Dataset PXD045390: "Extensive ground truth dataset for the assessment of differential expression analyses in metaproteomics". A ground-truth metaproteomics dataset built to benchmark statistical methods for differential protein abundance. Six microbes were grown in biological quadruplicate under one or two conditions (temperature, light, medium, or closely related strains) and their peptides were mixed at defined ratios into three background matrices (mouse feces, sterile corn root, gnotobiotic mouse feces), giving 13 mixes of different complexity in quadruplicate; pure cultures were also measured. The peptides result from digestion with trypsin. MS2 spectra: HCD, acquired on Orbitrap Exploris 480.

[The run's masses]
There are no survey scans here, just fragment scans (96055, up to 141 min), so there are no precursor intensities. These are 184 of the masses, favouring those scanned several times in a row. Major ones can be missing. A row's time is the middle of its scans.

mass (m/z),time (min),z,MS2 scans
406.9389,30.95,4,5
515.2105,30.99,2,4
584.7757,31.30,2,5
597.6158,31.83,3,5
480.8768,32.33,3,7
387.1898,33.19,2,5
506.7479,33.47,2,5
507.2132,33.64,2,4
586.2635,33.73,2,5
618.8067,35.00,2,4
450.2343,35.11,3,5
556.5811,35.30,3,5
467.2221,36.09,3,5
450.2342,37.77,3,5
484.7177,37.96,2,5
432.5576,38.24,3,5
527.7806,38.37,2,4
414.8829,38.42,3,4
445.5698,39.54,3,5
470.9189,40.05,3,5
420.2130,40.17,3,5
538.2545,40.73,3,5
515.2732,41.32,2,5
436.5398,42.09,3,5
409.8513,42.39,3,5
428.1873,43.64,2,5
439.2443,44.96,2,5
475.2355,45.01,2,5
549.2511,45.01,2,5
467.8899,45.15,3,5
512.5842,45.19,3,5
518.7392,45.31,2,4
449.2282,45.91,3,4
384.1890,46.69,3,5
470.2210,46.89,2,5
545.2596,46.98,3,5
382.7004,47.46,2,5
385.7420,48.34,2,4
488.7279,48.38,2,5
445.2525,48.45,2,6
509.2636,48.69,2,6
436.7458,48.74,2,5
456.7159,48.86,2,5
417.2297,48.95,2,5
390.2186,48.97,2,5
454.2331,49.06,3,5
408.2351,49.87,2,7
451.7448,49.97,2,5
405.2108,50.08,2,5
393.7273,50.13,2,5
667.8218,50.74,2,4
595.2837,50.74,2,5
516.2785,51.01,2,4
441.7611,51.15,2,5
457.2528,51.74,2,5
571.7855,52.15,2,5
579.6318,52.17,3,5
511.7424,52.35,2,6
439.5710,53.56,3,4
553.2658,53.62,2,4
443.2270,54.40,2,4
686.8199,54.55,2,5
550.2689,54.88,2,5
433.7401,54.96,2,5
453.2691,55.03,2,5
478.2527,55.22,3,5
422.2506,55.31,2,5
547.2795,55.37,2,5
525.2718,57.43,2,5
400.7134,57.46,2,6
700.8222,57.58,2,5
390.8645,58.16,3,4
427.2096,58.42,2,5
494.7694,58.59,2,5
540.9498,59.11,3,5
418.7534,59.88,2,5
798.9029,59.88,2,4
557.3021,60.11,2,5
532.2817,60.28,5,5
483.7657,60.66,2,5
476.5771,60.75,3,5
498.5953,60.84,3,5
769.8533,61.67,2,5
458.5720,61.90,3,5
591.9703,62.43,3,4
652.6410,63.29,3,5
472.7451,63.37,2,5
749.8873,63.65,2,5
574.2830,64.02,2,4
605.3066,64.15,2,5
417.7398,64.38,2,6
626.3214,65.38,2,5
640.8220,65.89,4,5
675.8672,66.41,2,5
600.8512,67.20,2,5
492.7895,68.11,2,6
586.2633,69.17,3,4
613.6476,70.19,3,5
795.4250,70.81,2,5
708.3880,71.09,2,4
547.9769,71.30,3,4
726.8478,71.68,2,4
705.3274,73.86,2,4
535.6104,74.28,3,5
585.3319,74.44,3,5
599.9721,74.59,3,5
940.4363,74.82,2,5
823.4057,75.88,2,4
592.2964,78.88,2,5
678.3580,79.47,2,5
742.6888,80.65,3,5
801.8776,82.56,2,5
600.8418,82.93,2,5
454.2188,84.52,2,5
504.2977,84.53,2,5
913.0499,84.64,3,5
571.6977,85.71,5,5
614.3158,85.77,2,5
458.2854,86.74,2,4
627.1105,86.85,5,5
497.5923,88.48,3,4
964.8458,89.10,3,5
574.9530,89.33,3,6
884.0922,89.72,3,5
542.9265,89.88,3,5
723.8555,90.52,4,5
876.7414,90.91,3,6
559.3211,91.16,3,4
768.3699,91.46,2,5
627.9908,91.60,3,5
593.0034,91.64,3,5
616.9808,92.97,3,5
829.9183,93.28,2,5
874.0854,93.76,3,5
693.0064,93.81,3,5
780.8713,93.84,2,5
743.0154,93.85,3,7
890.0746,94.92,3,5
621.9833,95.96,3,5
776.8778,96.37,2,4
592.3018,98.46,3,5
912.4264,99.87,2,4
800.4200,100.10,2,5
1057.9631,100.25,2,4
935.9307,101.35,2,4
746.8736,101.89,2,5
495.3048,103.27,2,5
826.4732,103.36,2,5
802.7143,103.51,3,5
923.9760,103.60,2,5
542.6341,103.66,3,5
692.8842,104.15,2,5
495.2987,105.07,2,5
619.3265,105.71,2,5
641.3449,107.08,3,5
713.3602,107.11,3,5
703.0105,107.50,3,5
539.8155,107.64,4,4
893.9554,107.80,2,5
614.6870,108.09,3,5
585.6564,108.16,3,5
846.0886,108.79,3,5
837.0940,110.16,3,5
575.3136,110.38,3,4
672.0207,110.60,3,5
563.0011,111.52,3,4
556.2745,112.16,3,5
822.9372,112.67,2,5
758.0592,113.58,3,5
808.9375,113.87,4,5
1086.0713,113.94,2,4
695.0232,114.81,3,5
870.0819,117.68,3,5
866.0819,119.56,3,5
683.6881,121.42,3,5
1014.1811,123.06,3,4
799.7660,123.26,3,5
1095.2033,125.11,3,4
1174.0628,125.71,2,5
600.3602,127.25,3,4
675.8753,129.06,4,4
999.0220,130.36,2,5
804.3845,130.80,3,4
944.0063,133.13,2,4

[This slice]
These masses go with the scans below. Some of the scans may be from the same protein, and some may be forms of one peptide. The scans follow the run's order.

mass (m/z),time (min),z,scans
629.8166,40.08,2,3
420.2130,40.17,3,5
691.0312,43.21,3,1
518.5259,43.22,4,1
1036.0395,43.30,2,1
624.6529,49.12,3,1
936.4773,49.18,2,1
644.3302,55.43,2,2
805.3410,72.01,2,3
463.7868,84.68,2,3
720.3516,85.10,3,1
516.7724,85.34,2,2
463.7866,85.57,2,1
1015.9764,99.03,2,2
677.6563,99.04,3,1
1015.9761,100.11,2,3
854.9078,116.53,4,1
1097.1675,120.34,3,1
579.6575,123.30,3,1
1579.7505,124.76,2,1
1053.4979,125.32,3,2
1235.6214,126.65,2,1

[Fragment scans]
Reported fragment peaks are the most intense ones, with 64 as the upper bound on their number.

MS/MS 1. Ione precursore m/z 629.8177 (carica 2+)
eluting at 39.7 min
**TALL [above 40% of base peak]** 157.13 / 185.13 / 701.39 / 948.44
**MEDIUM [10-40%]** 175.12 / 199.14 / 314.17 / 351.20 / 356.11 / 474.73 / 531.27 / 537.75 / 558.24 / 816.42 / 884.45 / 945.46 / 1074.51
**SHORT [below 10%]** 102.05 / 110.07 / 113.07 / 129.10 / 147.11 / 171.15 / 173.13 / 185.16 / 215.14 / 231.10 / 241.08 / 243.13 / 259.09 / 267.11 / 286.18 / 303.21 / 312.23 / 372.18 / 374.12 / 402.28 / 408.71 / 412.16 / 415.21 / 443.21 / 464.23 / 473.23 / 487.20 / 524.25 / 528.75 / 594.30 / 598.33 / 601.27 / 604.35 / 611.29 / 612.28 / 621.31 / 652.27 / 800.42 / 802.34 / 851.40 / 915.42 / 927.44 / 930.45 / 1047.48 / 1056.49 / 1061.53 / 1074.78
Ion assignments: 175.12 -> y1 +R, 303.21 -> y2 +K, 402.28 -> y3 +V, 701.39 -> y6 +PSD, 351.20 -> y6++, 816.42 -> y7 +D, 408.71 -> y7++, 945.46 -> y8 +E, 473.23 -> y8++, 1074.51 -> y9 +E, 537.75 -> y9++, 594.30 -> y10++ +L, 185.13 -> b2 +AL, 314.17 -> b3 +E, 443.21 -> b4 +E, 558.24 -> b5 +D, 927.44 -> y8-H2O, 464.23 -> y8-H2O++, 1056.49 -> y9-H2O, 528.75 -> y9-H2O++, 157.13 -> a2, 286.18 -> a3, 415.21 -> a4, 215.14 -> int(LE-CO), 231.10 -> int(EE-CO), 241.08 -> int(EE-H2O), 243.13 -> int(LE), 259.09 -> int(EE), 356.11 -> int(EED-H2O), 372.18 -> int(LEE), 374.12 -> int(EED), 487.20 -> int(LEED), 102.05 -> Imm-E
Proposed sequence: ALEEDPSDVKR
How sure: confident, 99%
From: 2-oxoglutarate dehydrogenase E1 component (sucA, Q1MAW4, Rhizobium johnstonii)
Probably mixed in: VVIPAKDM[Oxidation]QDK (2+), giving 147.11 -> y1, 199.14 -> b2, 312.23 -> b3, 851.40 -> y7, 948.44 -> y8, 1061.53 -> y9

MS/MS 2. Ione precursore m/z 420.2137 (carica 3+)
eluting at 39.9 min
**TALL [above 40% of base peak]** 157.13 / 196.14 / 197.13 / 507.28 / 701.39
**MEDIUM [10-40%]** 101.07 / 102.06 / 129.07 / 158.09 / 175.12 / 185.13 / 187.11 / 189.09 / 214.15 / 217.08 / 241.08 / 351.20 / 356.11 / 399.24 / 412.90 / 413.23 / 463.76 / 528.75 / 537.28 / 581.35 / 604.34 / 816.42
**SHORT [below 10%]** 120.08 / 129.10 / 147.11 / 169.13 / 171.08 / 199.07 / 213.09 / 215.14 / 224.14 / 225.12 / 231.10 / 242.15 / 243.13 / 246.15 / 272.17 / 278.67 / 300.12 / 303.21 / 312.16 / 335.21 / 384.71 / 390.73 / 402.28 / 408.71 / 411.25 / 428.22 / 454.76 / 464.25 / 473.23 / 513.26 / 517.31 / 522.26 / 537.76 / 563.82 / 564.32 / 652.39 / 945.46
Same neutral mass as scan 1, at another charge and at about the same time. Recurring here: that scan's y3, y6, y6++, y7, y7++, y8, y8++ and y9++.
Ion assignments: 175.12 -> y1 +R, 303.21 -> y2 +K, 402.28 -> y3 +V, 517.31 -> y4 +D, 604.34 -> y5 +S, 701.39 -> y6 +P, 351.20 -> y6++, 816.42 -> y7 +D, 408.71 -> y7++, 945.46 -> y8 +E, 473.23 -> y8++, 537.76 -> y9++ +E, 185.13 -> b2 +AL, 158.09 -> y1-NH3, 528.75 -> y9-H2O++, 157.13 -> a2, 300.12 -> int(DPS), 102.06 -> Imm-E
Proposed sequence: ALEEDPSDVKR
How sure: confident, 99%
From: 2-oxoglutarate dehydrogenase E1 component (sucA, Q1MAW4, Rhizobium johnstonii)

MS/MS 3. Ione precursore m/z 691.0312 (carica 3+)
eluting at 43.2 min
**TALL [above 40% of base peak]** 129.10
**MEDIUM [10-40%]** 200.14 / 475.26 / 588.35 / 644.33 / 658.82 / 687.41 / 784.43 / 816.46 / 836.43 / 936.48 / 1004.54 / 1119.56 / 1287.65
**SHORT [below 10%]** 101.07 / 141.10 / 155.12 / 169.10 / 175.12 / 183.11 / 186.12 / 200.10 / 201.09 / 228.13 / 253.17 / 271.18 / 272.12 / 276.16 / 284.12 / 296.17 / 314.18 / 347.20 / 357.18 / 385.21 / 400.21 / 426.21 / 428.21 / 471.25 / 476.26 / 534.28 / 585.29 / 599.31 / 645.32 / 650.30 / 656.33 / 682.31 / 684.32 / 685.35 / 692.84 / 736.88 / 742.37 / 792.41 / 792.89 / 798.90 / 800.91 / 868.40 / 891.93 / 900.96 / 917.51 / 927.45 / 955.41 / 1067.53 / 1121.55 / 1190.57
Ion assignments: 175.12 -> y1 +R, 276.16 -> y2 +T, 347.20 -> y3 +A, 475.26 -> y4 +Q, 588.35 -> y5 +L, 687.41 -> y6 +V, 816.46 -> y7 +E, 917.51 -> y8 +T, 1004.54 -> y9 +S, 1119.56 -> y10 +D, 1287.65 -> y12 +PA, 644.33 -> y12++, 736.88 -> y14++ +GK, 800.91 -> y15++ +Q, 836.43 -> y16++ +A, 900.96 -> y17++ +E, 936.48 -> y18++ +A, 200.14 -> b2 +AK, 271.18 -> b3 +A, 471.25 -> b5 +EA, 599.31 -> b6 +Q, 784.43 -> b8 +GK, 1067.53 -> b11 +PAD, 534.28 -> b11++, 692.84 -> b14++ +STE, 742.37 -> b15++ +V, 792.41 -> y15-NH3++, 183.11 -> b2-NH3, 253.17 -> b3-H2O, 684.32 -> b14-NH3++, 685.35 -> parent-NH3+++, 141.10 -> int(PA-CO), 169.10 -> int(PA), 186.12 -> int(GK), 200.10 -> int(AQ), 201.09 -> int(AE), 272.12 -> int(AEA), 284.12 -> int(PAD), 101.07 -> Imm-Q
Proposed sequence: AKAEAQGKPADSTEVLQATR
How sure: confident, 99%
From: 2-oxoglutarate dehydrogenase E1 component (sucA, Q1MAW4, Rhizobium johnstonii)

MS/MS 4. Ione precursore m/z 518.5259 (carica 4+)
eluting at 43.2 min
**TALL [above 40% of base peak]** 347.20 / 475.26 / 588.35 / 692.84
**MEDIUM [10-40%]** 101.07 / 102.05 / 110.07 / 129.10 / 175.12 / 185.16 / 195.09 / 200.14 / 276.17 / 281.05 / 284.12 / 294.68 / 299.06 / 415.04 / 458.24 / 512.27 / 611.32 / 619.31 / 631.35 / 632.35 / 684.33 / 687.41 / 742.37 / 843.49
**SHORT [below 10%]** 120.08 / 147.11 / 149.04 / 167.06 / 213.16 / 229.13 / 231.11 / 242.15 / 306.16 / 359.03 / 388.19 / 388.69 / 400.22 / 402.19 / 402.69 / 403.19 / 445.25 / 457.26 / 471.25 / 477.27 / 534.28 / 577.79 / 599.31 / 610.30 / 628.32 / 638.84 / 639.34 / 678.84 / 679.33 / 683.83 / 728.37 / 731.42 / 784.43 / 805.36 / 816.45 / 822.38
Same neutral mass as scan 3, in a different charge state and at about the same time. The peaks in common include scan 3's b15++, y1, y2, y3, y4, y5, y6 and y7.
Ion assignments: 175.12 -> y1 +R, 276.17 -> y2 +T, 347.20 -> y3 +A, 475.26 -> y4 +Q, 588.35 -> y5 +L, 294.68 -> y5++, 687.41 -> y6 +V, 816.45 -> y7 +E, 200.14 -> b2 +AK, 400.22 -> b4 +AE, 471.25 -> b5 +A, 599.31 -> b6 +Q, 784.43 -> b8 +GK, 534.28 -> b11++ +PAD, 577.79 -> b12++ +S, 628.32 -> b13++ +T, 692.84 -> b14++ +E, 742.37 -> b15++ +V, 457.26 -> y4-H2O, 458.24 -> y4-NH3, 229.13 -> y4-H2O++, 728.37 -> y14-NH3++, 619.31 -> b13-H2O++, 683.83 -> b14-H2O++, 185.16 -> int(VL-CO), 213.16 -> int(VL), 242.15 -> int(LQ), 284.12 -> int(PAD), 101.07 -> Imm-Q, 102.05 -> Imm-E, 684.33 -> b14-H2O++ M+1
Proposed sequence: AKAEAQGKPADSTEVLQATR
How sure: confident, 99%
From: 2-oxoglutarate dehydrogenase E1 component (sucA, Q1MAW4, Rhizobium johnstonii)

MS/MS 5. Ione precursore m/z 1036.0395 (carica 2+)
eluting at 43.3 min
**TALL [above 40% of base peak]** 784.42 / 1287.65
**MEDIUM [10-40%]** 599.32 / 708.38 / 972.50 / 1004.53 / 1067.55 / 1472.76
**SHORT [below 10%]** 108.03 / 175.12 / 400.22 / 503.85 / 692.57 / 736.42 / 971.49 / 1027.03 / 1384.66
The same neutral mass as scan 3, in a different charge state and at about the same time. Shared peaks include that scan's b6, b8, b11, y1, y9 and y12.
Ion assignments: 175.12 -> y1 +R, 1004.53 -> y9, 1287.65 -> y12 +PAD, 708.38 -> y13++ +K, 1472.76 -> y14 +G, 400.22 -> b4, 599.32 -> b6 +AQ, 784.42 -> b8 +GK, 1067.55 -> b11 +PAD, 1384.66 -> b14 +STE, 1027.03 -> parent-H2O++
Proposed sequence: AKAEAQGKPADSTEVLQATR
How sure: fairly confident, 90%
From: 2-oxoglutarate dehydrogenase E1 component (sucA, Q1MAW4, Rhizobium johnstonii)

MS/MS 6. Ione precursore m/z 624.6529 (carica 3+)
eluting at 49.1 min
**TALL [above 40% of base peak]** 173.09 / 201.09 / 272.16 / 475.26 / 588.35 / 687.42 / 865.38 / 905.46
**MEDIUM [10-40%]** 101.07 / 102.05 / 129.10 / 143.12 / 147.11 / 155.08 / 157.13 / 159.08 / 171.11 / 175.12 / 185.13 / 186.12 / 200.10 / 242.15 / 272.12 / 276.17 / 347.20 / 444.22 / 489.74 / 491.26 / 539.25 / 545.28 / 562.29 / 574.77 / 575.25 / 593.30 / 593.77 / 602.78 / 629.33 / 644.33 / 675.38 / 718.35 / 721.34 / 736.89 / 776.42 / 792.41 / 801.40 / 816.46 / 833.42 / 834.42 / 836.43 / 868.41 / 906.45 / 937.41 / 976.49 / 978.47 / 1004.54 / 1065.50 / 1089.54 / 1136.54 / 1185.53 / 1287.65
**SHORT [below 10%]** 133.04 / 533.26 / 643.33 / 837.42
Compared with scan 5, the neutral mass is about 199.13 Da lighter. The peaks in common include that scan's y1, y9 and y12. Moved by the same mass: scan 5's b4 to 201.09 (b2 here), b11 to 868.41 (b9 here), b14 to 1185.53 (b12 here).
Ion assignments: 175.12 -> y1 +R, 276.17 -> y2 +T, 347.20 -> y3 +A, 475.26 -> y4 +Q, 588.35 -> y5 +L, 687.42 -> y6 +V, 816.46 -> y7 +E, 1004.54 -> y9 +ST, 1287.65 -> y12 +PAD, 644.33 -> y12++, 736.89 -> y14++ +GK, 836.43 -> y16++ +AQ, 201.09 -> b2 +AE, 272.12 -> b3 +A, 868.41 -> b9, 1185.53 -> b12 +STE, 792.41 -> y15-NH3++, 173.09 -> a2, 186.12 -> int(GK), 200.10 -> int(AQ), 242.15 -> int(LQ), 101.07 -> Imm-Q, 102.05 -> Imm-E
Proposed sequence: AEAQGKPADSTEVLQATR
How sure: confident, 99%
From: 2-oxoglutarate dehydrogenase E1 component (sucA, Q1MAW4, Rhizobium johnstonii)
Probably mixed in: IAC[Carbamidomethyl]ETLATTNR (2+), giving 185.13 -> b2, 491.26 -> y4, 562.29 -> y5, 675.38 -> y6, 776.42 -> y7, 905.46 -> y8, 1065.50 -> y9, 1136.54 -> y10

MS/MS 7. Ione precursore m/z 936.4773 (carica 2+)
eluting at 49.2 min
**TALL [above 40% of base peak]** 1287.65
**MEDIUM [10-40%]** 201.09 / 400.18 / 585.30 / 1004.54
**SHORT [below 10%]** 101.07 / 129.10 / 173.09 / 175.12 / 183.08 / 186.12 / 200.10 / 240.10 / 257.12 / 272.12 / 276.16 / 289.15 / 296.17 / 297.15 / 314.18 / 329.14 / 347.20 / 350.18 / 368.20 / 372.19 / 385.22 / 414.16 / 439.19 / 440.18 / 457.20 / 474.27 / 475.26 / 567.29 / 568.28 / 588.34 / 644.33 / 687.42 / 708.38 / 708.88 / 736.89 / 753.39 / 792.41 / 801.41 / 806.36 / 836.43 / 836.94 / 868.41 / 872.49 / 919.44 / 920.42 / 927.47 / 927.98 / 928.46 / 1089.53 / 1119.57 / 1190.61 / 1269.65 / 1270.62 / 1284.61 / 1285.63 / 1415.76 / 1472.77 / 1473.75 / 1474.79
The same neutral mass as scan 6, in a different charge state and at about the same time. Shared peaks include scan 6's y4, y5, y6, y9, y12, y12++, y14++ and y16++.
Ion assignments: 175.12 -> y1 +R, 276.16 -> y2 +T, 347.20 -> y3 +A, 475.26 -> y4 +Q, 588.34 -> y5 +L, 687.42 -> y6 +V, 1004.54 -> y9 +STE, 1119.57 -> y10 +D, 1190.61 -> y11 +A, 1287.65 -> y12 +P, 644.33 -> y12++, 1415.76 -> y13 +K, 708.38 -> y13++, 1472.77 -> y14 +G, 736.89 -> y14++, 836.43 -> y16++ +AQ, 201.09 -> b2 +AE, 272.12 -> b3 +A, 400.18 -> b4 +Q, 457.20 -> b5 +G, 585.30 -> b6 +K, 753.39 -> b8 +PA, 868.41 -> b9 +D, 1284.61 -> b13, 1269.65 -> y12-H2O, 1270.62 -> y12-NH3, 183.08 -> b2-H2O, 439.19 -> b5-H2O, 440.18 -> b5-NH3, 567.29 -> b6-H2O, 568.28 -> b6-NH3, 173.09 -> a2, 372.19 -> a4, 927.47 -> parent-H2O++, 186.12 -> int(GK), 200.10 -> int(AQ), 257.12 -> int(AQG), 314.18 -> int(QGK), 329.14 -> int(EAQ), 385.22 -> int(AQGK), 101.07 -> Imm-Q, 708.88 -> y13++ M+1, 836.94 -> y16++ M+1
Proposed sequence: AEAQGKPADSTEVLQATR
How sure: confident, 99%
From: 2-oxoglutarate dehydrogenase E1 component (sucA, Q1MAW4, Rhizobium johnstonii)

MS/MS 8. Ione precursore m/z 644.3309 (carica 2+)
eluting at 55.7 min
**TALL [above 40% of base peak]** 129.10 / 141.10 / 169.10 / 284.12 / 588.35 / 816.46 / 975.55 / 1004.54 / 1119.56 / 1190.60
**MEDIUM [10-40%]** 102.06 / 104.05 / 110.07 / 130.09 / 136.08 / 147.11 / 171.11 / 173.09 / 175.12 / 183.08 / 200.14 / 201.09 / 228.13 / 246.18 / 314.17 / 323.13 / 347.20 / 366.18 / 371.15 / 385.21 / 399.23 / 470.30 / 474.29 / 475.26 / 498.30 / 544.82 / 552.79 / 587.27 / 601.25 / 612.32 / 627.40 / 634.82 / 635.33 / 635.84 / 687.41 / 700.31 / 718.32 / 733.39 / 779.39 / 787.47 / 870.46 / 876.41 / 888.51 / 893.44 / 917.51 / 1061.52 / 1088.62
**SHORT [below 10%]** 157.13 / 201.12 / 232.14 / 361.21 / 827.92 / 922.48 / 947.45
Against scan 6, this peptide measures about 584.29 Da lighter. Shared peaks include that scan's y1, y3, y4, y5, y6, y7 and y9. Shifted by that mass: that scan's b9 to 284.12 (b3 here), b12 to 601.25 (b6 here).
Ion assignments: 175.12 -> y1 +R, 347.20 -> y3 +AT, 475.26 -> y4 +Q, 588.35 -> y5 +L, 687.41 -> y6 +V, 816.46 -> y7 +E, 917.51 -> y8 +T, 1004.54 -> y9 +S, 1119.56 -> y10 +D, 1190.60 -> y11 +A, 169.10 -> b2 +PA, 284.12 -> b3 +D, 371.15 -> b4 +S, 601.25 -> b6 +TE, 700.31 -> b7 +V, 141.10 -> a2, 635.33 -> parent-H2O++, 173.09 -> int(AT), 102.06 -> Imm-E
Proposed sequence: PADSTEVLQATR
How sure: confident, 99%
From: 2-oxoglutarate dehydrogenase E1 component (sucA, Q1MAW4, Rhizobium johnstonii)

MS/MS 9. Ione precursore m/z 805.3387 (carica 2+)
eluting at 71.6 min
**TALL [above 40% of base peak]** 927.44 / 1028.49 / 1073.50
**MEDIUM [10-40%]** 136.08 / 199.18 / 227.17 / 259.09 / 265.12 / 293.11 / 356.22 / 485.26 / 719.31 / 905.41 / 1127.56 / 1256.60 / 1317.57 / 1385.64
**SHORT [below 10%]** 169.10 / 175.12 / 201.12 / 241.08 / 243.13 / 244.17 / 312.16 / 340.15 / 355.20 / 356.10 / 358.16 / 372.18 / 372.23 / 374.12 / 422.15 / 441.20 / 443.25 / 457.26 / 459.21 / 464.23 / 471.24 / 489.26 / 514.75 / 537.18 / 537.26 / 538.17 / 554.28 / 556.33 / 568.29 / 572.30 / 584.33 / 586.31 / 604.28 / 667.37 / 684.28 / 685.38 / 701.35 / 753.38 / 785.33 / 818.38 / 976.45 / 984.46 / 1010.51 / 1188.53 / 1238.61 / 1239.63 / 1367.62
Ion assignments: 175.12 -> y1 +R, 489.26 -> y3 +QW, 604.28 -> y4 +D, 719.31 -> y5 +D, 818.38 -> y6 +V, 905.41 -> y7 +S, 976.45 -> y8 +A, 1073.50 -> y9 +P, 537.26 -> y9++, 1188.53 -> y10 +D, 1317.57 -> y11 +E, 293.11 -> b2 +YE, 422.15 -> b3 +E, 537.18 -> b4 +D, 471.24 -> y3-H2O, 265.12 -> a2, 355.20 -> int(PASV), 374.12 -> int(EED), 136.08 -> Imm-Y
Proposed sequence: YEEDPASVDDQWR
How sure: confident, 99%
From: 2-oxoglutarate dehydrogenase E1 component (sucA, Q1MAW4, Rhizobium johnstonii)

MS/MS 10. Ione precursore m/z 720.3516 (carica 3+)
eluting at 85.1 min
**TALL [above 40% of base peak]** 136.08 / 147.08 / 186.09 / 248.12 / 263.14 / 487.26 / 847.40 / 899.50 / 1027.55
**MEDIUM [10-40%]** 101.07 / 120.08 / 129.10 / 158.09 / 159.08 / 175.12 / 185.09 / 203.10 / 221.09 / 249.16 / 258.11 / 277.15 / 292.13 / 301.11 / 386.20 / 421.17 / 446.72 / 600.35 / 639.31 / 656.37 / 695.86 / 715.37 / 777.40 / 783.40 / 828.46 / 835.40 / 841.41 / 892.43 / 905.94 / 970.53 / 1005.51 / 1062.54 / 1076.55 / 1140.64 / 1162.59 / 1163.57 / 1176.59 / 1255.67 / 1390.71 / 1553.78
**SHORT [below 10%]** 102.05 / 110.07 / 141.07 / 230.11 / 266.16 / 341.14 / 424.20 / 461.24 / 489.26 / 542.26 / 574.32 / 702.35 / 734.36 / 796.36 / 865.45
Ion assignments: 147.08 -> y2 +GA, 248.12 -> y3 +T, 266.16 -> b2 +KH, 734.36 -> b6, 835.40 -> b7 +T, 892.43 -> b8 +G, 446.72 -> b8++, 1005.51 -> b9 +I, 1062.54 -> b10 +G, 1163.57 -> b11 +T, 639.31 -> b12++ +N, 1390.71 -> b13 +L, 695.86 -> b13++, 1553.78 -> b14 +Y, 777.40 -> b14++, 841.41 -> b15++ +Q, 905.94 -> b16++ +E, 230.11 -> y3-H2O, 386.20 -> int(IGTN), 421.17 -> int(YQE), 101.07 -> Imm-Q, 102.05 -> Imm-E, 110.07 -> Imm-H, 120.08 -> Imm-F, 136.08 -> Imm-Y
Proposed sequence: KHGFTYTGIGTNLYQETTGA
How sure: confident, 99%
From: UDP-glucose 6-dehydrogenase (rkpK, Q1MD23, Rhizobium johnstonii)
Probably mixed in: NADIGAALDIPQSR (2+), giving 186.09 -> b2, 301.11 -> b3, 487.26 -> y4, 542.26 -> b6, 715.37 -> y6, 828.46 -> y7, 899.50 -> y8, 970.53 -> y9, 1027.55 -> y10, 1140.64 -> y11

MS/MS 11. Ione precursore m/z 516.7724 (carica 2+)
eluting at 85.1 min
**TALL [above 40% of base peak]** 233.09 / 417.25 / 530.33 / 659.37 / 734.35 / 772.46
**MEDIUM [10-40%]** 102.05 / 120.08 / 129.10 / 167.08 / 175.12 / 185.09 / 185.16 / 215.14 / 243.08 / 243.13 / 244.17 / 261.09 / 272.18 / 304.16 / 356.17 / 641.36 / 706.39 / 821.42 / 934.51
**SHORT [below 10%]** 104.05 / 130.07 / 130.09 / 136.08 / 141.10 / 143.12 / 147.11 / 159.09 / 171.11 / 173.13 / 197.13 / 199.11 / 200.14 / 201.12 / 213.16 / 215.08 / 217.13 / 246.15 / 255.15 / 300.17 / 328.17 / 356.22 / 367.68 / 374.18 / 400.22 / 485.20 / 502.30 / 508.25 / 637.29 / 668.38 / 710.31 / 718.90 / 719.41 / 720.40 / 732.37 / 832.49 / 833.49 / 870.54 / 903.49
Ion assignments: 175.12 -> y1 +R, 304.16 -> y2 +E, 417.25 -> y3 +L, 530.33 -> y4 +I, 659.37 -> y5 +E, 772.46 -> y6 +I, 903.49 -> y7 +M, 261.09 -> b2 +EM, 374.18 -> b3 +I, 400.22 -> y3-NH3, 641.36 -> y5-H2O, 243.08 -> b2-H2O, 356.17 -> b3-H2O, 485.20 -> b4-H2O, 102.05 -> a1, 233.09 -> a2, 215.14 -> int(IE-CO), 243.13 -> int(IE), 356.22 -> int(IEI), 104.05 -> Imm-M
Proposed sequence: EMIEILER
How sure: confident, 99%
From: 2-oxoglutarate dehydrogenase E1 component (sucA, Q1MAW4, Rhizobium johnstonii)

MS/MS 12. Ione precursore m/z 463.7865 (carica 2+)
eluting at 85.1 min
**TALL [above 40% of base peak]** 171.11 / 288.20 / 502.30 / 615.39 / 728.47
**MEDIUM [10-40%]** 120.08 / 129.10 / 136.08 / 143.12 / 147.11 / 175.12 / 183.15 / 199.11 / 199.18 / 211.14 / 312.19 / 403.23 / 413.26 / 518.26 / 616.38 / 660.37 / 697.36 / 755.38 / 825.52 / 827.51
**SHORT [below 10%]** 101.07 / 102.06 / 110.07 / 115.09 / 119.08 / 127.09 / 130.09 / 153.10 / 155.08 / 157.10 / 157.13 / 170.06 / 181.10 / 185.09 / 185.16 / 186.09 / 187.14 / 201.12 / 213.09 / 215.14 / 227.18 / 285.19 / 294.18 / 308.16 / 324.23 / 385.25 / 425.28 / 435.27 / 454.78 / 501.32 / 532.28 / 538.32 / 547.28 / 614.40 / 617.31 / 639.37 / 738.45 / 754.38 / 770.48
Ion assignments: 175.12 -> y1 +R, 288.20 -> y2 +L, 403.23 -> y3 +D, 502.30 -> y4 +V, 728.47 -> y6 +IL, 825.52 -> y7 +P, 413.26 -> y7++, 199.11 -> b2 +TP, 312.19 -> b3 +I, 425.28 -> b4 +L, 639.37 -> b6 +VD, 181.10 -> b2-H2O, 294.18 -> b3-H2O, 171.11 -> a2, 454.78 -> parent-H2O++, 183.15 -> int(PI-CO), 199.18 -> int(IL-CO), 211.14 -> int(PI), 227.18 -> int(IL), 324.23 -> int(PIL), 538.32 -> int(PILVD)
Proposed sequence: TPILVDLR
How sure: confident, 99%
From: UDP-glucose 6-dehydrogenase (rkpK, Q1MD23, Rhizobium johnstonii)

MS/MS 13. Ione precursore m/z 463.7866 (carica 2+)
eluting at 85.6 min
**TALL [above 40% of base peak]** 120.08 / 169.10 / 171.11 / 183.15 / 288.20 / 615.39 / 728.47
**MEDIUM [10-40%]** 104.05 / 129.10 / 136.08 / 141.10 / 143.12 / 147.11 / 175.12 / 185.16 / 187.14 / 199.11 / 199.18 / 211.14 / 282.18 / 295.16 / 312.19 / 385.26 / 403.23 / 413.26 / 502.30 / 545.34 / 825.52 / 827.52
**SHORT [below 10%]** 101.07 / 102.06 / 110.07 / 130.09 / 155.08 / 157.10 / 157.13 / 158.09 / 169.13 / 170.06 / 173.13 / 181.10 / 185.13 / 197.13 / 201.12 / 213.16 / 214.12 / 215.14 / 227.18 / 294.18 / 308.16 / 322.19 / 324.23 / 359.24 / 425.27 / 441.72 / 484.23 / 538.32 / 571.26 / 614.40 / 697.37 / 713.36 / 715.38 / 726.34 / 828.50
The same precursor as scan 12 and at about the same time. The peaks in common include that scan's b4, y1, y2, y3, y4, y6, y7 and y7++.
Ion assignments: 175.12 -> y1 +R, 288.20 -> y2 +L, 403.23 -> y3 +D, 502.30 -> y4 +V, 615.39 -> y5 +L, 728.47 -> y6 +I, 825.52 -> y7 +P, 413.26 -> y7++, 199.11 -> b2 +TP, 312.19 -> b3 +I, 425.27 -> b4 +L, 158.09 -> y1-NH3, 181.10 -> b2-H2O, 294.18 -> b3-H2O, 171.11 -> a2, 183.15 -> int(PI-CO), 185.16 -> int(LV-CO), 199.18 -> int(IL-CO), 211.14 -> int(PI), 213.16 -> int(LV), 227.18 -> int(IL), 324.23 -> int(PIL), 538.32 -> int(PILVD)
Proposed sequence: TPILVDLR
How sure: confident, 99%
From: UDP-glucose 6-dehydrogenase (rkpK, Q1MD23, Rhizobium johnstonii)

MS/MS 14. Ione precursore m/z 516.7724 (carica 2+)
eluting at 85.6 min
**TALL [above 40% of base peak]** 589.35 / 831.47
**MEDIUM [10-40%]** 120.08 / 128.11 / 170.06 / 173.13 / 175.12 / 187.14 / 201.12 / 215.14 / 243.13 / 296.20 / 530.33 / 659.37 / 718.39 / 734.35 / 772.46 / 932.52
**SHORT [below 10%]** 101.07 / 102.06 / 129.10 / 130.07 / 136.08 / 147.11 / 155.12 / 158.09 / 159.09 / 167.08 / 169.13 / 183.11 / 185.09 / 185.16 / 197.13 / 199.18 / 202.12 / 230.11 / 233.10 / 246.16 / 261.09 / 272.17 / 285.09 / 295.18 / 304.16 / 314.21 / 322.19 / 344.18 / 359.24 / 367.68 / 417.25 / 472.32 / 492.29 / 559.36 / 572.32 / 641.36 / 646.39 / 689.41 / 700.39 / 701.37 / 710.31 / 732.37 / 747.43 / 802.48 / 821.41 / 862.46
Same precursor as scan 11 and at about the same time. The peaks in common include that scan's b2, y1, y2, y3, y4, y5 and y6.
Ion assignments: 175.12 -> y1 +R, 304.16 -> y2 +E, 417.25 -> y3 +L, 530.33 -> y4 +I, 659.37 -> y5 +E, 772.46 -> y6 +I, 261.09 -> b2 +EM, 158.09 -> y1-NH3, 641.36 -> y5-H2O, 102.06 -> a1, 233.10 -> a2
Proposed sequence: EMIEILER
How sure: fairly confident, 90%
From: 2-oxoglutarate dehydrogenase E1 component (sucA, Q1MAW4, Rhizobium johnstonii)
Probably mixed in: VTIEPGLFR (2+), giving 201.12 -> b2, 314.21 -> b3, 322.19 -> y2, 492.29 -> y4, 589.35 -> y5, 718.39 -> y6, 831.47 -> y7, 932.52 -> y8

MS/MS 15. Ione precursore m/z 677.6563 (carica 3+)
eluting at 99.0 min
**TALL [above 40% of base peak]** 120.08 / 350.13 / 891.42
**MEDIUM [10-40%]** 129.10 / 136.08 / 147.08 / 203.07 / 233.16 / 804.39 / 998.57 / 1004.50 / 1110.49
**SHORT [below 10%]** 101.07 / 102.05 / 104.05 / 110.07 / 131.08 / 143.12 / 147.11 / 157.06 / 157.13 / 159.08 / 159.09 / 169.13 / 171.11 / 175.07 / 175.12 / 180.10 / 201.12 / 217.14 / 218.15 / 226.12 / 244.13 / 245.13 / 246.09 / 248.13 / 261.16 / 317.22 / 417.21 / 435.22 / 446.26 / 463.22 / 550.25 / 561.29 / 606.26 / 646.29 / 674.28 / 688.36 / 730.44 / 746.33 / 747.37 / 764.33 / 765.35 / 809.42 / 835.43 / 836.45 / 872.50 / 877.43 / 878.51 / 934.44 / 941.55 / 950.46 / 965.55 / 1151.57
Compared with scan 10, this peptide measures about 128.09 Da lighter. Shared peaks include scan 10's y2 and y3. Moved by the same mass: scan 10's b6 to 606.26 (b5 here), b8 to 764.33 (b7 here), b9 to 877.43 (b8 here), b10 to 934.44 (b9 here).
Ion assignments: 147.08 -> y2 +GA, 248.13 -> y3 +T, 606.26 -> b5, 764.33 -> b7 +TG, 877.43 -> b8 +I, 934.44 -> b9 +G, 746.33 -> b7-H2O, 435.22 -> int(YTGI), 101.07 -> Imm-Q, 102.05 -> Imm-E, 110.07 -> Imm-H, 120.08 -> Imm-F, 136.08 -> Imm-Y
Proposed sequence: HGFTYTGIGTNLYQETTGA
How sure: fairly confident, 90%
From: UDP-glucose 6-dehydrogenase (rkpK, Q1MD23, Rhizobium johnstonii)
Probably mixed in: SDFISGWDEVAK (2+), giving 147.11 -> y1, 203.07 -> b2, 218.15 -> y2, 317.22 -> y3, 350.13 -> b3, 446.26 -> y4, 463.22 -> b4, 550.25 -> b5, 561.29 -> y5, 747.37 -> y6, 804.39 -> y7, 891.42 -> y8, 1004.50 -> y9, 1151.57 -> y10

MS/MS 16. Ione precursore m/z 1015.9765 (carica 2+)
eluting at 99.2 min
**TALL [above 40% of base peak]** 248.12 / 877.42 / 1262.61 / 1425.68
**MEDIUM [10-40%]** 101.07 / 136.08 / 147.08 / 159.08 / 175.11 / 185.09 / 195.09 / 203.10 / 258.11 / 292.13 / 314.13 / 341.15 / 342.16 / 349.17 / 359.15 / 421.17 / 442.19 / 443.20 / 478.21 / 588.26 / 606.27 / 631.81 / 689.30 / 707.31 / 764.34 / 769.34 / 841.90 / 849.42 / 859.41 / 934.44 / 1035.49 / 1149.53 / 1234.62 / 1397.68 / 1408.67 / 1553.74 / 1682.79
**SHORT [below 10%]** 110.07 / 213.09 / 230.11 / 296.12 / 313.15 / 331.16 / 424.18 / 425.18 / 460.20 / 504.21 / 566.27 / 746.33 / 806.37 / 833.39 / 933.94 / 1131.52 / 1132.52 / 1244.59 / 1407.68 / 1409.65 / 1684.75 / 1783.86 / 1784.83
The same neutral mass as scan 15, in a different charge state and at about the same time. Recurring here: scan 15's b5, b7, b8, b9, y2 and y3.
Ion assignments: 147.08 -> y2 +GA, 248.12 -> y3 +T, 349.17 -> y4 +T, 478.21 -> y5 +E, 769.34 -> y7 +YQ, 195.09 -> b2 +HG, 342.16 -> b3 +F, 443.20 -> b4 +T, 606.27 -> b5 +Y, 707.31 -> b6 +T, 764.34 -> b7 +G, 877.42 -> b8 +I, 934.44 -> b9 +G, 1035.49 -> b10 +T, 1149.53 -> b11 +N, 1262.61 -> b12 +L, 631.81 -> b12++, 1425.68 -> b13 +Y, 1553.74 -> b14 +Q, 1682.79 -> b15 +E, 841.90 -> b15++, 230.11 -> y3-H2O, 331.16 -> y4-H2O, 460.20 -> y5-H2O, 588.26 -> b5-H2O, 689.30 -> b6-H2O, 746.33 -> b7-H2O, 859.41 -> b8-H2O, 1131.52 -> b11-H2O, 566.27 -> b11-H2O++, 1244.59 -> b12-H2O, 1407.68 -> b13-H2O, 1408.67 -> b13-NH3, 833.39 -> b15-NH3++, 933.94 -> b17-H2O++, 849.42 -> a8, 1234.62 -> a12, 1397.68 -> a13, 159.08 -> int(TG), 175.11 -> int(TT-CO), 185.09 -> int(TT-H2O), 203.10 -> int(TT), 258.11 -> int(QE), 292.13 -> int(YQ), 341.15 -> int(QET-H2O), 359.15 -> int(QET), 421.17 -> int(YQE), 101.07 -> Imm-Q, 110.07 -> Imm-H, 136.08 -> Imm-Y, 1132.52 -> b11-H2O M+1
Proposed sequence: HGFTYTGIGTNLYQETTGA
How sure: confident, 99%
From: UDP-glucose 6-dehydrogenase (rkpK, Q1MD23, Rhizobium johnstonii)

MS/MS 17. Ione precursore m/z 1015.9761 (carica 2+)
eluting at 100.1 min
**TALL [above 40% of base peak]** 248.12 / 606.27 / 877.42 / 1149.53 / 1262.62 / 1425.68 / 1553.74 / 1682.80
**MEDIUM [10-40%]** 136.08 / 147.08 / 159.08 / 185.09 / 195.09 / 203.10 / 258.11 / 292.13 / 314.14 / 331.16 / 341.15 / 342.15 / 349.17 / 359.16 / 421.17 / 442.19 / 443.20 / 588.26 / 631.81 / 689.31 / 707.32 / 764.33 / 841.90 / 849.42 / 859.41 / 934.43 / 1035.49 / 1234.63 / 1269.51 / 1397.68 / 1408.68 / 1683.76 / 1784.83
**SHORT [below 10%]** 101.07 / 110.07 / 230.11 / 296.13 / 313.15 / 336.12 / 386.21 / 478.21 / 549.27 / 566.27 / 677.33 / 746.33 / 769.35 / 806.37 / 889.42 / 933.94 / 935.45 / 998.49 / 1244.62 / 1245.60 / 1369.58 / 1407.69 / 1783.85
Same precursor as scan 16. The peaks in common include that scan's b13, b14, b15, b15++, y2, y3, y4 and y5.
Ion assignments: 147.08 -> y2 +GA, 248.12 -> y3 +T, 349.17 -> y4 +T, 478.21 -> y5 +E, 195.09 -> b2 +HG, 342.15 -> b3 +F, 443.20 -> b4 +T, 606.27 -> b5 +Y, 707.32 -> b6 +T, 764.33 -> b7 +G, 877.42 -> b8 +I, 934.43 -> b9 +G, 1035.49 -> b10 +T, 1149.53 -> b11 +N, 1262.62 -> b12 +L, 631.81 -> b12++, 1425.68 -> b13 +Y, 1553.74 -> b14 +Q, 1682.80 -> b15 +E, 841.90 -> b15++, 1783.85 -> b16 +T, 230.11 -> y3-H2O, 331.16 -> y4-H2O, 588.26 -> b5-H2O, 689.31 -> b6-H2O, 746.33 -> b7-H2O, 859.41 -> b8-H2O, 566.27 -> b11-H2O++, 1244.62 -> b12-H2O, 1245.60 -> b12-NH3, 933.94 -> b17-H2O++, 849.42 -> a8, 1397.68 -> a13, 159.08 -> int(TG), 185.09 -> int(TT-H2O), 203.10 -> int(TT), 258.11 -> int(QE), 292.13 -> int(YQ), 341.15 -> int(QET-H2O), 359.16 -> int(QET), 386.21 -> int(IGTN), 421.17 -> int(YQE), 101.07 -> Imm-Q, 110.07 -> Imm-H, 136.08 -> Imm-Y
Proposed sequence: HGFTYTGIGTNLYQETTGA
How sure: confident, 99%
From: UDP-glucose 6-dehydrogenase (rkpK, Q1MD23, Rhizobium johnstonii)

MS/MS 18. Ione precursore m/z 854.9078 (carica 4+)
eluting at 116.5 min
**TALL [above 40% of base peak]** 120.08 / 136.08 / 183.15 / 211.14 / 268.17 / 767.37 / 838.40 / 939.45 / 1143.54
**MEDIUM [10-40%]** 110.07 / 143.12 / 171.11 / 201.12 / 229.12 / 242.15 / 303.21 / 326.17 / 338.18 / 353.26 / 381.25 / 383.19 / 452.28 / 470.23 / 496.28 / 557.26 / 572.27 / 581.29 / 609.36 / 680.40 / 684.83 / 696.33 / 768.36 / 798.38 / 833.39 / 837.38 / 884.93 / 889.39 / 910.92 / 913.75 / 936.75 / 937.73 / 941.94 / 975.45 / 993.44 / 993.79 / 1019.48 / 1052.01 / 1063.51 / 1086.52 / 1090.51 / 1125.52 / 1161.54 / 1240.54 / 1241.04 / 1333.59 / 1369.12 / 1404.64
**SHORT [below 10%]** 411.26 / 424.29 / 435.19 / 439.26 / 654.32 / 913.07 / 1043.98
Ion assignments: 303.21 -> y2 +RK, 581.29 -> y4 +YD, 696.33 -> y5 +D, 767.37 -> y6 +A, 838.40 -> y7 +A, 939.45 -> y8 +T, 470.23 -> y8++, 1086.52 -> y9 +F, 1143.54 -> y10 +G, 572.27 -> y10++, 910.92 -> y16++, 975.45 -> y17++ +E, 1043.98 -> y18++ +H, 1125.52 -> y19++ +Y, 1240.54 -> y21++ +DD, 1333.59 -> y23++ +SV, 889.39 -> y23+++, 1369.12 -> y24++ +A, 913.07 -> y24+++, 1404.64 -> y25++ +A, 936.75 -> y25+++, 993.44 -> y27+++ +GI, 1063.51 -> y29+++ +PL, 229.12 -> b2 +LD, 326.17 -> b3 +P, 439.26 -> b4 +L, 496.28 -> b5 +G, 609.36 -> b6 +I, 680.40 -> b7 +A, 201.12 -> a2, 411.26 -> a4, 143.12 -> int(LG-CO), 171.11 -> int(LG), 183.15 -> int(PL-CO), 211.14 -> int(PL), 242.15 -> int(GIA), 268.17 -> int(PLG), 381.25 -> int(PLGI), 383.19 -> int(DPLG), 452.28 -> int(PLGIA), 110.07 -> Imm-H, 120.08 -> Imm-F, 136.08 -> Imm-Y, 1241.04 -> y21++ M+1
Proposed sequence: LDPLGIAASVDDYHELSAENYGFTAADYDRK
How sure: confident, 99%
From: 2-oxoglutarate dehydrogenase E1 component (sucA, Q1MAW4, Rhizobium johnstonii)

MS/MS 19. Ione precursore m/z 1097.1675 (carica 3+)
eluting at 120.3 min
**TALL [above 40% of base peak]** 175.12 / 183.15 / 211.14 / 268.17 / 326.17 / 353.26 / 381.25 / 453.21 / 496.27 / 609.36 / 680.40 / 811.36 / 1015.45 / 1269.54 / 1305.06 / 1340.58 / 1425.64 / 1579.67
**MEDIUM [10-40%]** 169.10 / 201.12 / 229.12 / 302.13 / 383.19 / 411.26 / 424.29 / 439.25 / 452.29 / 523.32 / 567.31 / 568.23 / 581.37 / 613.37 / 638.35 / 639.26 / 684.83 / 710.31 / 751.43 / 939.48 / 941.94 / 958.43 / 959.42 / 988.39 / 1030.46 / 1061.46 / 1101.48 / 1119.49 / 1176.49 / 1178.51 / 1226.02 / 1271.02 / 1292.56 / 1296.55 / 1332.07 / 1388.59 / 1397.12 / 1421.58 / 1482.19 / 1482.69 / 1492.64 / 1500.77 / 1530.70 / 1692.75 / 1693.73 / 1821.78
Ion assignments: 175.12 -> y1 +R, 453.21 -> y3 +YD, 568.23 -> y4 +D, 639.26 -> y5 +A, 710.31 -> y6 +A, 811.36 -> y7 +T, 958.43 -> y8 +F, 1015.45 -> y9 +G, 1178.51 -> y10 +Y, 1292.56 -> y11 +N, 1421.58 -> y12 +E, 1492.64 -> y13 +A, 1579.67 -> y14 +S, 1692.75 -> y15 +L, 1821.78 -> y16 +E, 1061.46 -> y18++ +YH, 1176.49 -> y20++ +DD, 1226.02 -> y21++ +V, 1269.54 -> y22++ +S, 1305.06 -> y23++ +A, 1340.58 -> y24++ +A, 1397.12 -> y25++ +I, 1425.64 -> y26++ +G, 1482.19 -> y27++ +L, 1530.70 -> y28++ +P, 229.12 -> b2 +LD, 326.17 -> b3 +P, 439.25 -> b4 +L, 496.27 -> b5 +G, 609.36 -> b6 +I, 680.40 -> b7 +A, 751.43 -> b8 +A, 1296.55 -> y23-NH3++, 1332.07 -> y24-NH3++, 1388.59 -> y25-NH3++, 201.12 -> a2, 411.26 -> a4, 581.37 -> a6, 183.15 -> int(PL-CO), 211.14 -> int(PL), 268.17 -> int(PLG), 302.13 -> int(SVD), 381.25 -> int(PLGI), 383.19 -> int(DPLG), 452.29 -> int(PLGIA), 523.32 -> int(PLGIAA), 1482.69 -> y27++ M+1
Proposed sequence: LDPLGIAASVDDYHELSAENYGFTAADYDR picked at isotope +1
How sure: confident, 99%
From: 2-oxoglutarate dehydrogenase E1 component (sucA, Q1MAW4, Rhizobium johnstonii)

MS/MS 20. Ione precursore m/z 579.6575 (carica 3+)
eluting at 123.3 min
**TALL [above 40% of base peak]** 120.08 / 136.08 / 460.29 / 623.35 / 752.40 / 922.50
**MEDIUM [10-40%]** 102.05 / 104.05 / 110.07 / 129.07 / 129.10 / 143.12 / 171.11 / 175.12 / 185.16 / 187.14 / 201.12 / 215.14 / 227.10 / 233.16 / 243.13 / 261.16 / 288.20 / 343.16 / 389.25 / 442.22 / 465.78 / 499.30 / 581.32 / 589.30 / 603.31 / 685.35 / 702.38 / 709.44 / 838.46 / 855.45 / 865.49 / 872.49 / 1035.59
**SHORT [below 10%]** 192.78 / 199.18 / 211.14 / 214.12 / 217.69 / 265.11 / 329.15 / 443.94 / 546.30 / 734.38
Ion assignments: 175.12 -> y1 +R, 288.20 -> y2 +I, 389.25 -> y3 +T, 460.29 -> y4 +A, 623.35 -> y5 +Y, 752.40 -> y6 +E, 865.49 -> y7 +L, 922.50 -> y8 +G, 1035.59 -> y9 +L, 261.16 -> b2 +IF, 603.31 -> b5 +IDN, 702.38 -> b6 +V, 872.49 -> b8 +LG, 734.38 -> y6-H2O, 685.35 -> b6-NH3, 855.45 -> b8-NH3, 233.16 -> a2, 143.12 -> int(LG-CO), 171.11 -> int(LG), 187.14 -> int(TI-CO), 214.12 -> int(NV), 215.14 -> int(TI), 243.13 -> int(LE), 329.15 -> int(DNV), 343.16 -> int(IDN), 102.05 -> Imm-E, 120.08 -> Imm-F, 136.08 -> Imm-Y
Proposed sequence: IFIDNVLGLEYATIR
How sure: confident, 99%
From: 2-oxoglutarate dehydrogenase E1 component (sucA, Q1MAW4, Rhizobium johnstonii)

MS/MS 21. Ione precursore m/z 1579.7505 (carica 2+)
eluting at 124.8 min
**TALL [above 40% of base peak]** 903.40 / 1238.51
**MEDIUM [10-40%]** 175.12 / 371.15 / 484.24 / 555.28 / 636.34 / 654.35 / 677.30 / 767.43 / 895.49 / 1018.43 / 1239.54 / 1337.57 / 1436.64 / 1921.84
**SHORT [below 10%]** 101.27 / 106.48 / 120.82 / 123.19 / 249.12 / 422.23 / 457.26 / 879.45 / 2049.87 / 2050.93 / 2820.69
Ion assignments: 175.12 -> y1 +R, 677.30 -> y6, 903.40 -> y8 +PE, 1018.43 -> y9 +D, 1238.51 -> y11 +GY, 1337.57 -> y12 +V, 1436.64 -> y13 +V, 1921.84 -> y18, 2049.87 -> y19 +Q, 371.15 -> b4, 484.24 -> b5 +I, 555.28 -> b6 +A, 654.35 -> b7 +V, 767.43 -> b8 +I, 895.49 -> b9 +Q, 636.34 -> b7-H2O
Proposed sequence: DSPAIAVIQTLQDNGAQVVGYDPEGMENAR
How sure: confident, 99%
From: UDP-glucose 6-dehydrogenase (rkpK, Q1MD23, Rhizobium johnstonii)

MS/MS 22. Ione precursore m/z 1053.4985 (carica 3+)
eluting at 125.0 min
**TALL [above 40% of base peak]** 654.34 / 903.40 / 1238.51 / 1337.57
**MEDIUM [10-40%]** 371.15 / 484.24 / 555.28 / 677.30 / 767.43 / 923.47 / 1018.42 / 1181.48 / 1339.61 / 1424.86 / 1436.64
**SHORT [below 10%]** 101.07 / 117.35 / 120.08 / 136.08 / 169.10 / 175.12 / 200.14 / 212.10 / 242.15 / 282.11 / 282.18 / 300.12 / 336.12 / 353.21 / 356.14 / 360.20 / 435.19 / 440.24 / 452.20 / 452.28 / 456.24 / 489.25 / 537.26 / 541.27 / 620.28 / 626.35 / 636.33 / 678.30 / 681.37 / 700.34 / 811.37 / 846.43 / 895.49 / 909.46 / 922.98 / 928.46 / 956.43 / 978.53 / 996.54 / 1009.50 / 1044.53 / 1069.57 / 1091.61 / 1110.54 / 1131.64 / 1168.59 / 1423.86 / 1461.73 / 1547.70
The same neutral mass as scan 21, in a different charge state and at about the same time. Shared peaks include scan 21's b9, y1, y6, y8, y9, y11, y12 and y13.
Ion assignments: 175.12 -> y1 +R, 360.20 -> y3 +NA, 489.25 -> y4 +E, 620.28 -> y5 +M, 677.30 -> y6 +G, 903.40 -> y8 +PE, 452.20 -> y8++, 1018.42 -> y9 +D, 1181.48 -> y10 +Y, 1238.51 -> y11 +G, 1337.57 -> y12 +V, 1436.64 -> y13 +V, 300.12 -> b3 +DSP, 371.15 -> b4 +A, 484.24 -> b5 +I, 555.28 -> b6 +A, 654.34 -> b7 +V, 767.43 -> b8 +I, 895.49 -> b9 +Q, 996.54 -> b10 +T, 282.11 -> b3-H2O, 537.26 -> b6-H2O, 636.33 -> b7-H2O, 978.53 -> b10-H2O, 1091.61 -> b11-H2O, 456.24 -> a5, 626.35 -> a7, 169.10 -> int(PA), 242.15 -> int(IQ), 282.18 -> int(PAI), 353.21 -> int(PAIA), 435.19 -> int(VGYD), 452.28 -> int(PAIAV), 101.07 -> Imm-Q, 136.08 -> Imm-Y
Proposed sequence: DSPAIAVIQTLQDNGAQVVGYDPEGMENAR
How sure: fairly confident, 90%
From: UDP-glucose 6-dehydrogenase (rkpK, Q1MD23, Rhizobium johnstonii)

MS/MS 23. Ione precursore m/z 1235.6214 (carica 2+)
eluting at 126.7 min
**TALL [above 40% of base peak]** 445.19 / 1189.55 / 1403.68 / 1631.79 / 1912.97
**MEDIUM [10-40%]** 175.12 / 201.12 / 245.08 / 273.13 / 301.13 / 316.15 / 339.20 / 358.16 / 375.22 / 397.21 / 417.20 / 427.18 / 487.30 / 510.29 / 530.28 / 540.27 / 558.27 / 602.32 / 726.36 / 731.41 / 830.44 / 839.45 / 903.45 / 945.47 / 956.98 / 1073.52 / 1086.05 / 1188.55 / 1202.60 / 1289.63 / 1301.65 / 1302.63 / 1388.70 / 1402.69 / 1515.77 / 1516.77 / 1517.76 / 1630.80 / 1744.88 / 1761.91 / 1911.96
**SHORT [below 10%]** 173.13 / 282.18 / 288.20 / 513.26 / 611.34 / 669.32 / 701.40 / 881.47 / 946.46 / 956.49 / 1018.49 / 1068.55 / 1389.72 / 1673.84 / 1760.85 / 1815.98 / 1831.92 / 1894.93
Ion assignments: 375.22 -> y3 +VEK, 731.41 -> y6 +WGI, 903.45 -> y8 +GD, 1018.49 -> y9 +D, 1202.60 -> y11 +AL, 1289.63 -> y12 +S, 1388.70 -> y13 +V, 1673.84 -> y16 +GDL, 1760.85 -> y17 +S, 1831.92 -> y18 +A, 301.13 -> b2 +NW, 273.13 -> a2
Proposed sequence: NWPLQASGDLVSALDGDWGIVEK
How sure: fairly confident, 90%
From: 2-oxoglutarate dehydrogenase E1 component (sucA, Q1MAW4, Rhizobium johnstonii)

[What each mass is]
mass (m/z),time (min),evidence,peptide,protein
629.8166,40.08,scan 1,ALEEDPSDVKR,sucA
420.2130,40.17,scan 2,ALEEDPSDVKR,sucA
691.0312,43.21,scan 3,AKAEAQGKPADSTEVLQATR,sucA
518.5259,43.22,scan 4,AKAEAQGKPADSTEVLQATR,sucA
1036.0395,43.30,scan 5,AKAEAQGKPADSTEVLQATR,sucA
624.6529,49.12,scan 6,AEAQGKPADSTEVLQATR,sucA
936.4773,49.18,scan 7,AEAQGKPADSTEVLQATR,sucA
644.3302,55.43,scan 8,PADSTEVLQATR,sucA
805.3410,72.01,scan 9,YEEDPASVDDQWR,sucA
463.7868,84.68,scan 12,TPILVDLR,rkpK
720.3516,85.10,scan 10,KHGFTYTGIGTNLYQETTGA,rkpK
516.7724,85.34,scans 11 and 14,EMIEILER,sucA
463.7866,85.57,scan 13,TPILVDLR,rkpK
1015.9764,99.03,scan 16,HGFTYTGIGTNLYQETTGA,rkpK
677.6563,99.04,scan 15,HGFTYTGIGTNLYQETTGA,rkpK
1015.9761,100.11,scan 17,HGFTYTGIGTNLYQETTGA,rkpK
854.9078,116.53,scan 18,LDPLGIAASVDDYHELSAENYGFTAADYDRK,sucA
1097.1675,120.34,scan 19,LDPLGIAASVDDYHELSAENYGFTAADYDR picked at isotope +1,sucA
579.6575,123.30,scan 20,IFIDNVLGLEYATIR,sucA
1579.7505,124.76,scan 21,DSPAIAVIQTLQDNGAQVVGYDPEGMENAR,rkpK
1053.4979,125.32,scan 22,DSPAIAVIQTLQDNGAQVVGYDPEGMENAR,rkpK
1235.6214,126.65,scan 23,NWPLQASGDLVSALDGDWGIVEK,sucA

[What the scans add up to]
- Scans 1, 2, 3, 4, 5, 6, 7, 8, 9, 11, 14, 18, 19, 20 and 23: 10 peptides of 2-oxoglutarate dehydrogenase E1 component (sucA, Q1MAW4, Rhizobium johnstonii). These scans cover residues 64-76, 81-91, 102-124, 132-151 and 173-226 of its 1027 residues.
- Scans 10, 12, 13, 15, 16, 17, 21 and 22: 4 peptides of UDP-glucose 6-dehydrogenase (rkpK, Q1MD23, Rhizobium johnstonii). These scans cover residues 332-361, 406-413 and 423-442 of its 442 residues.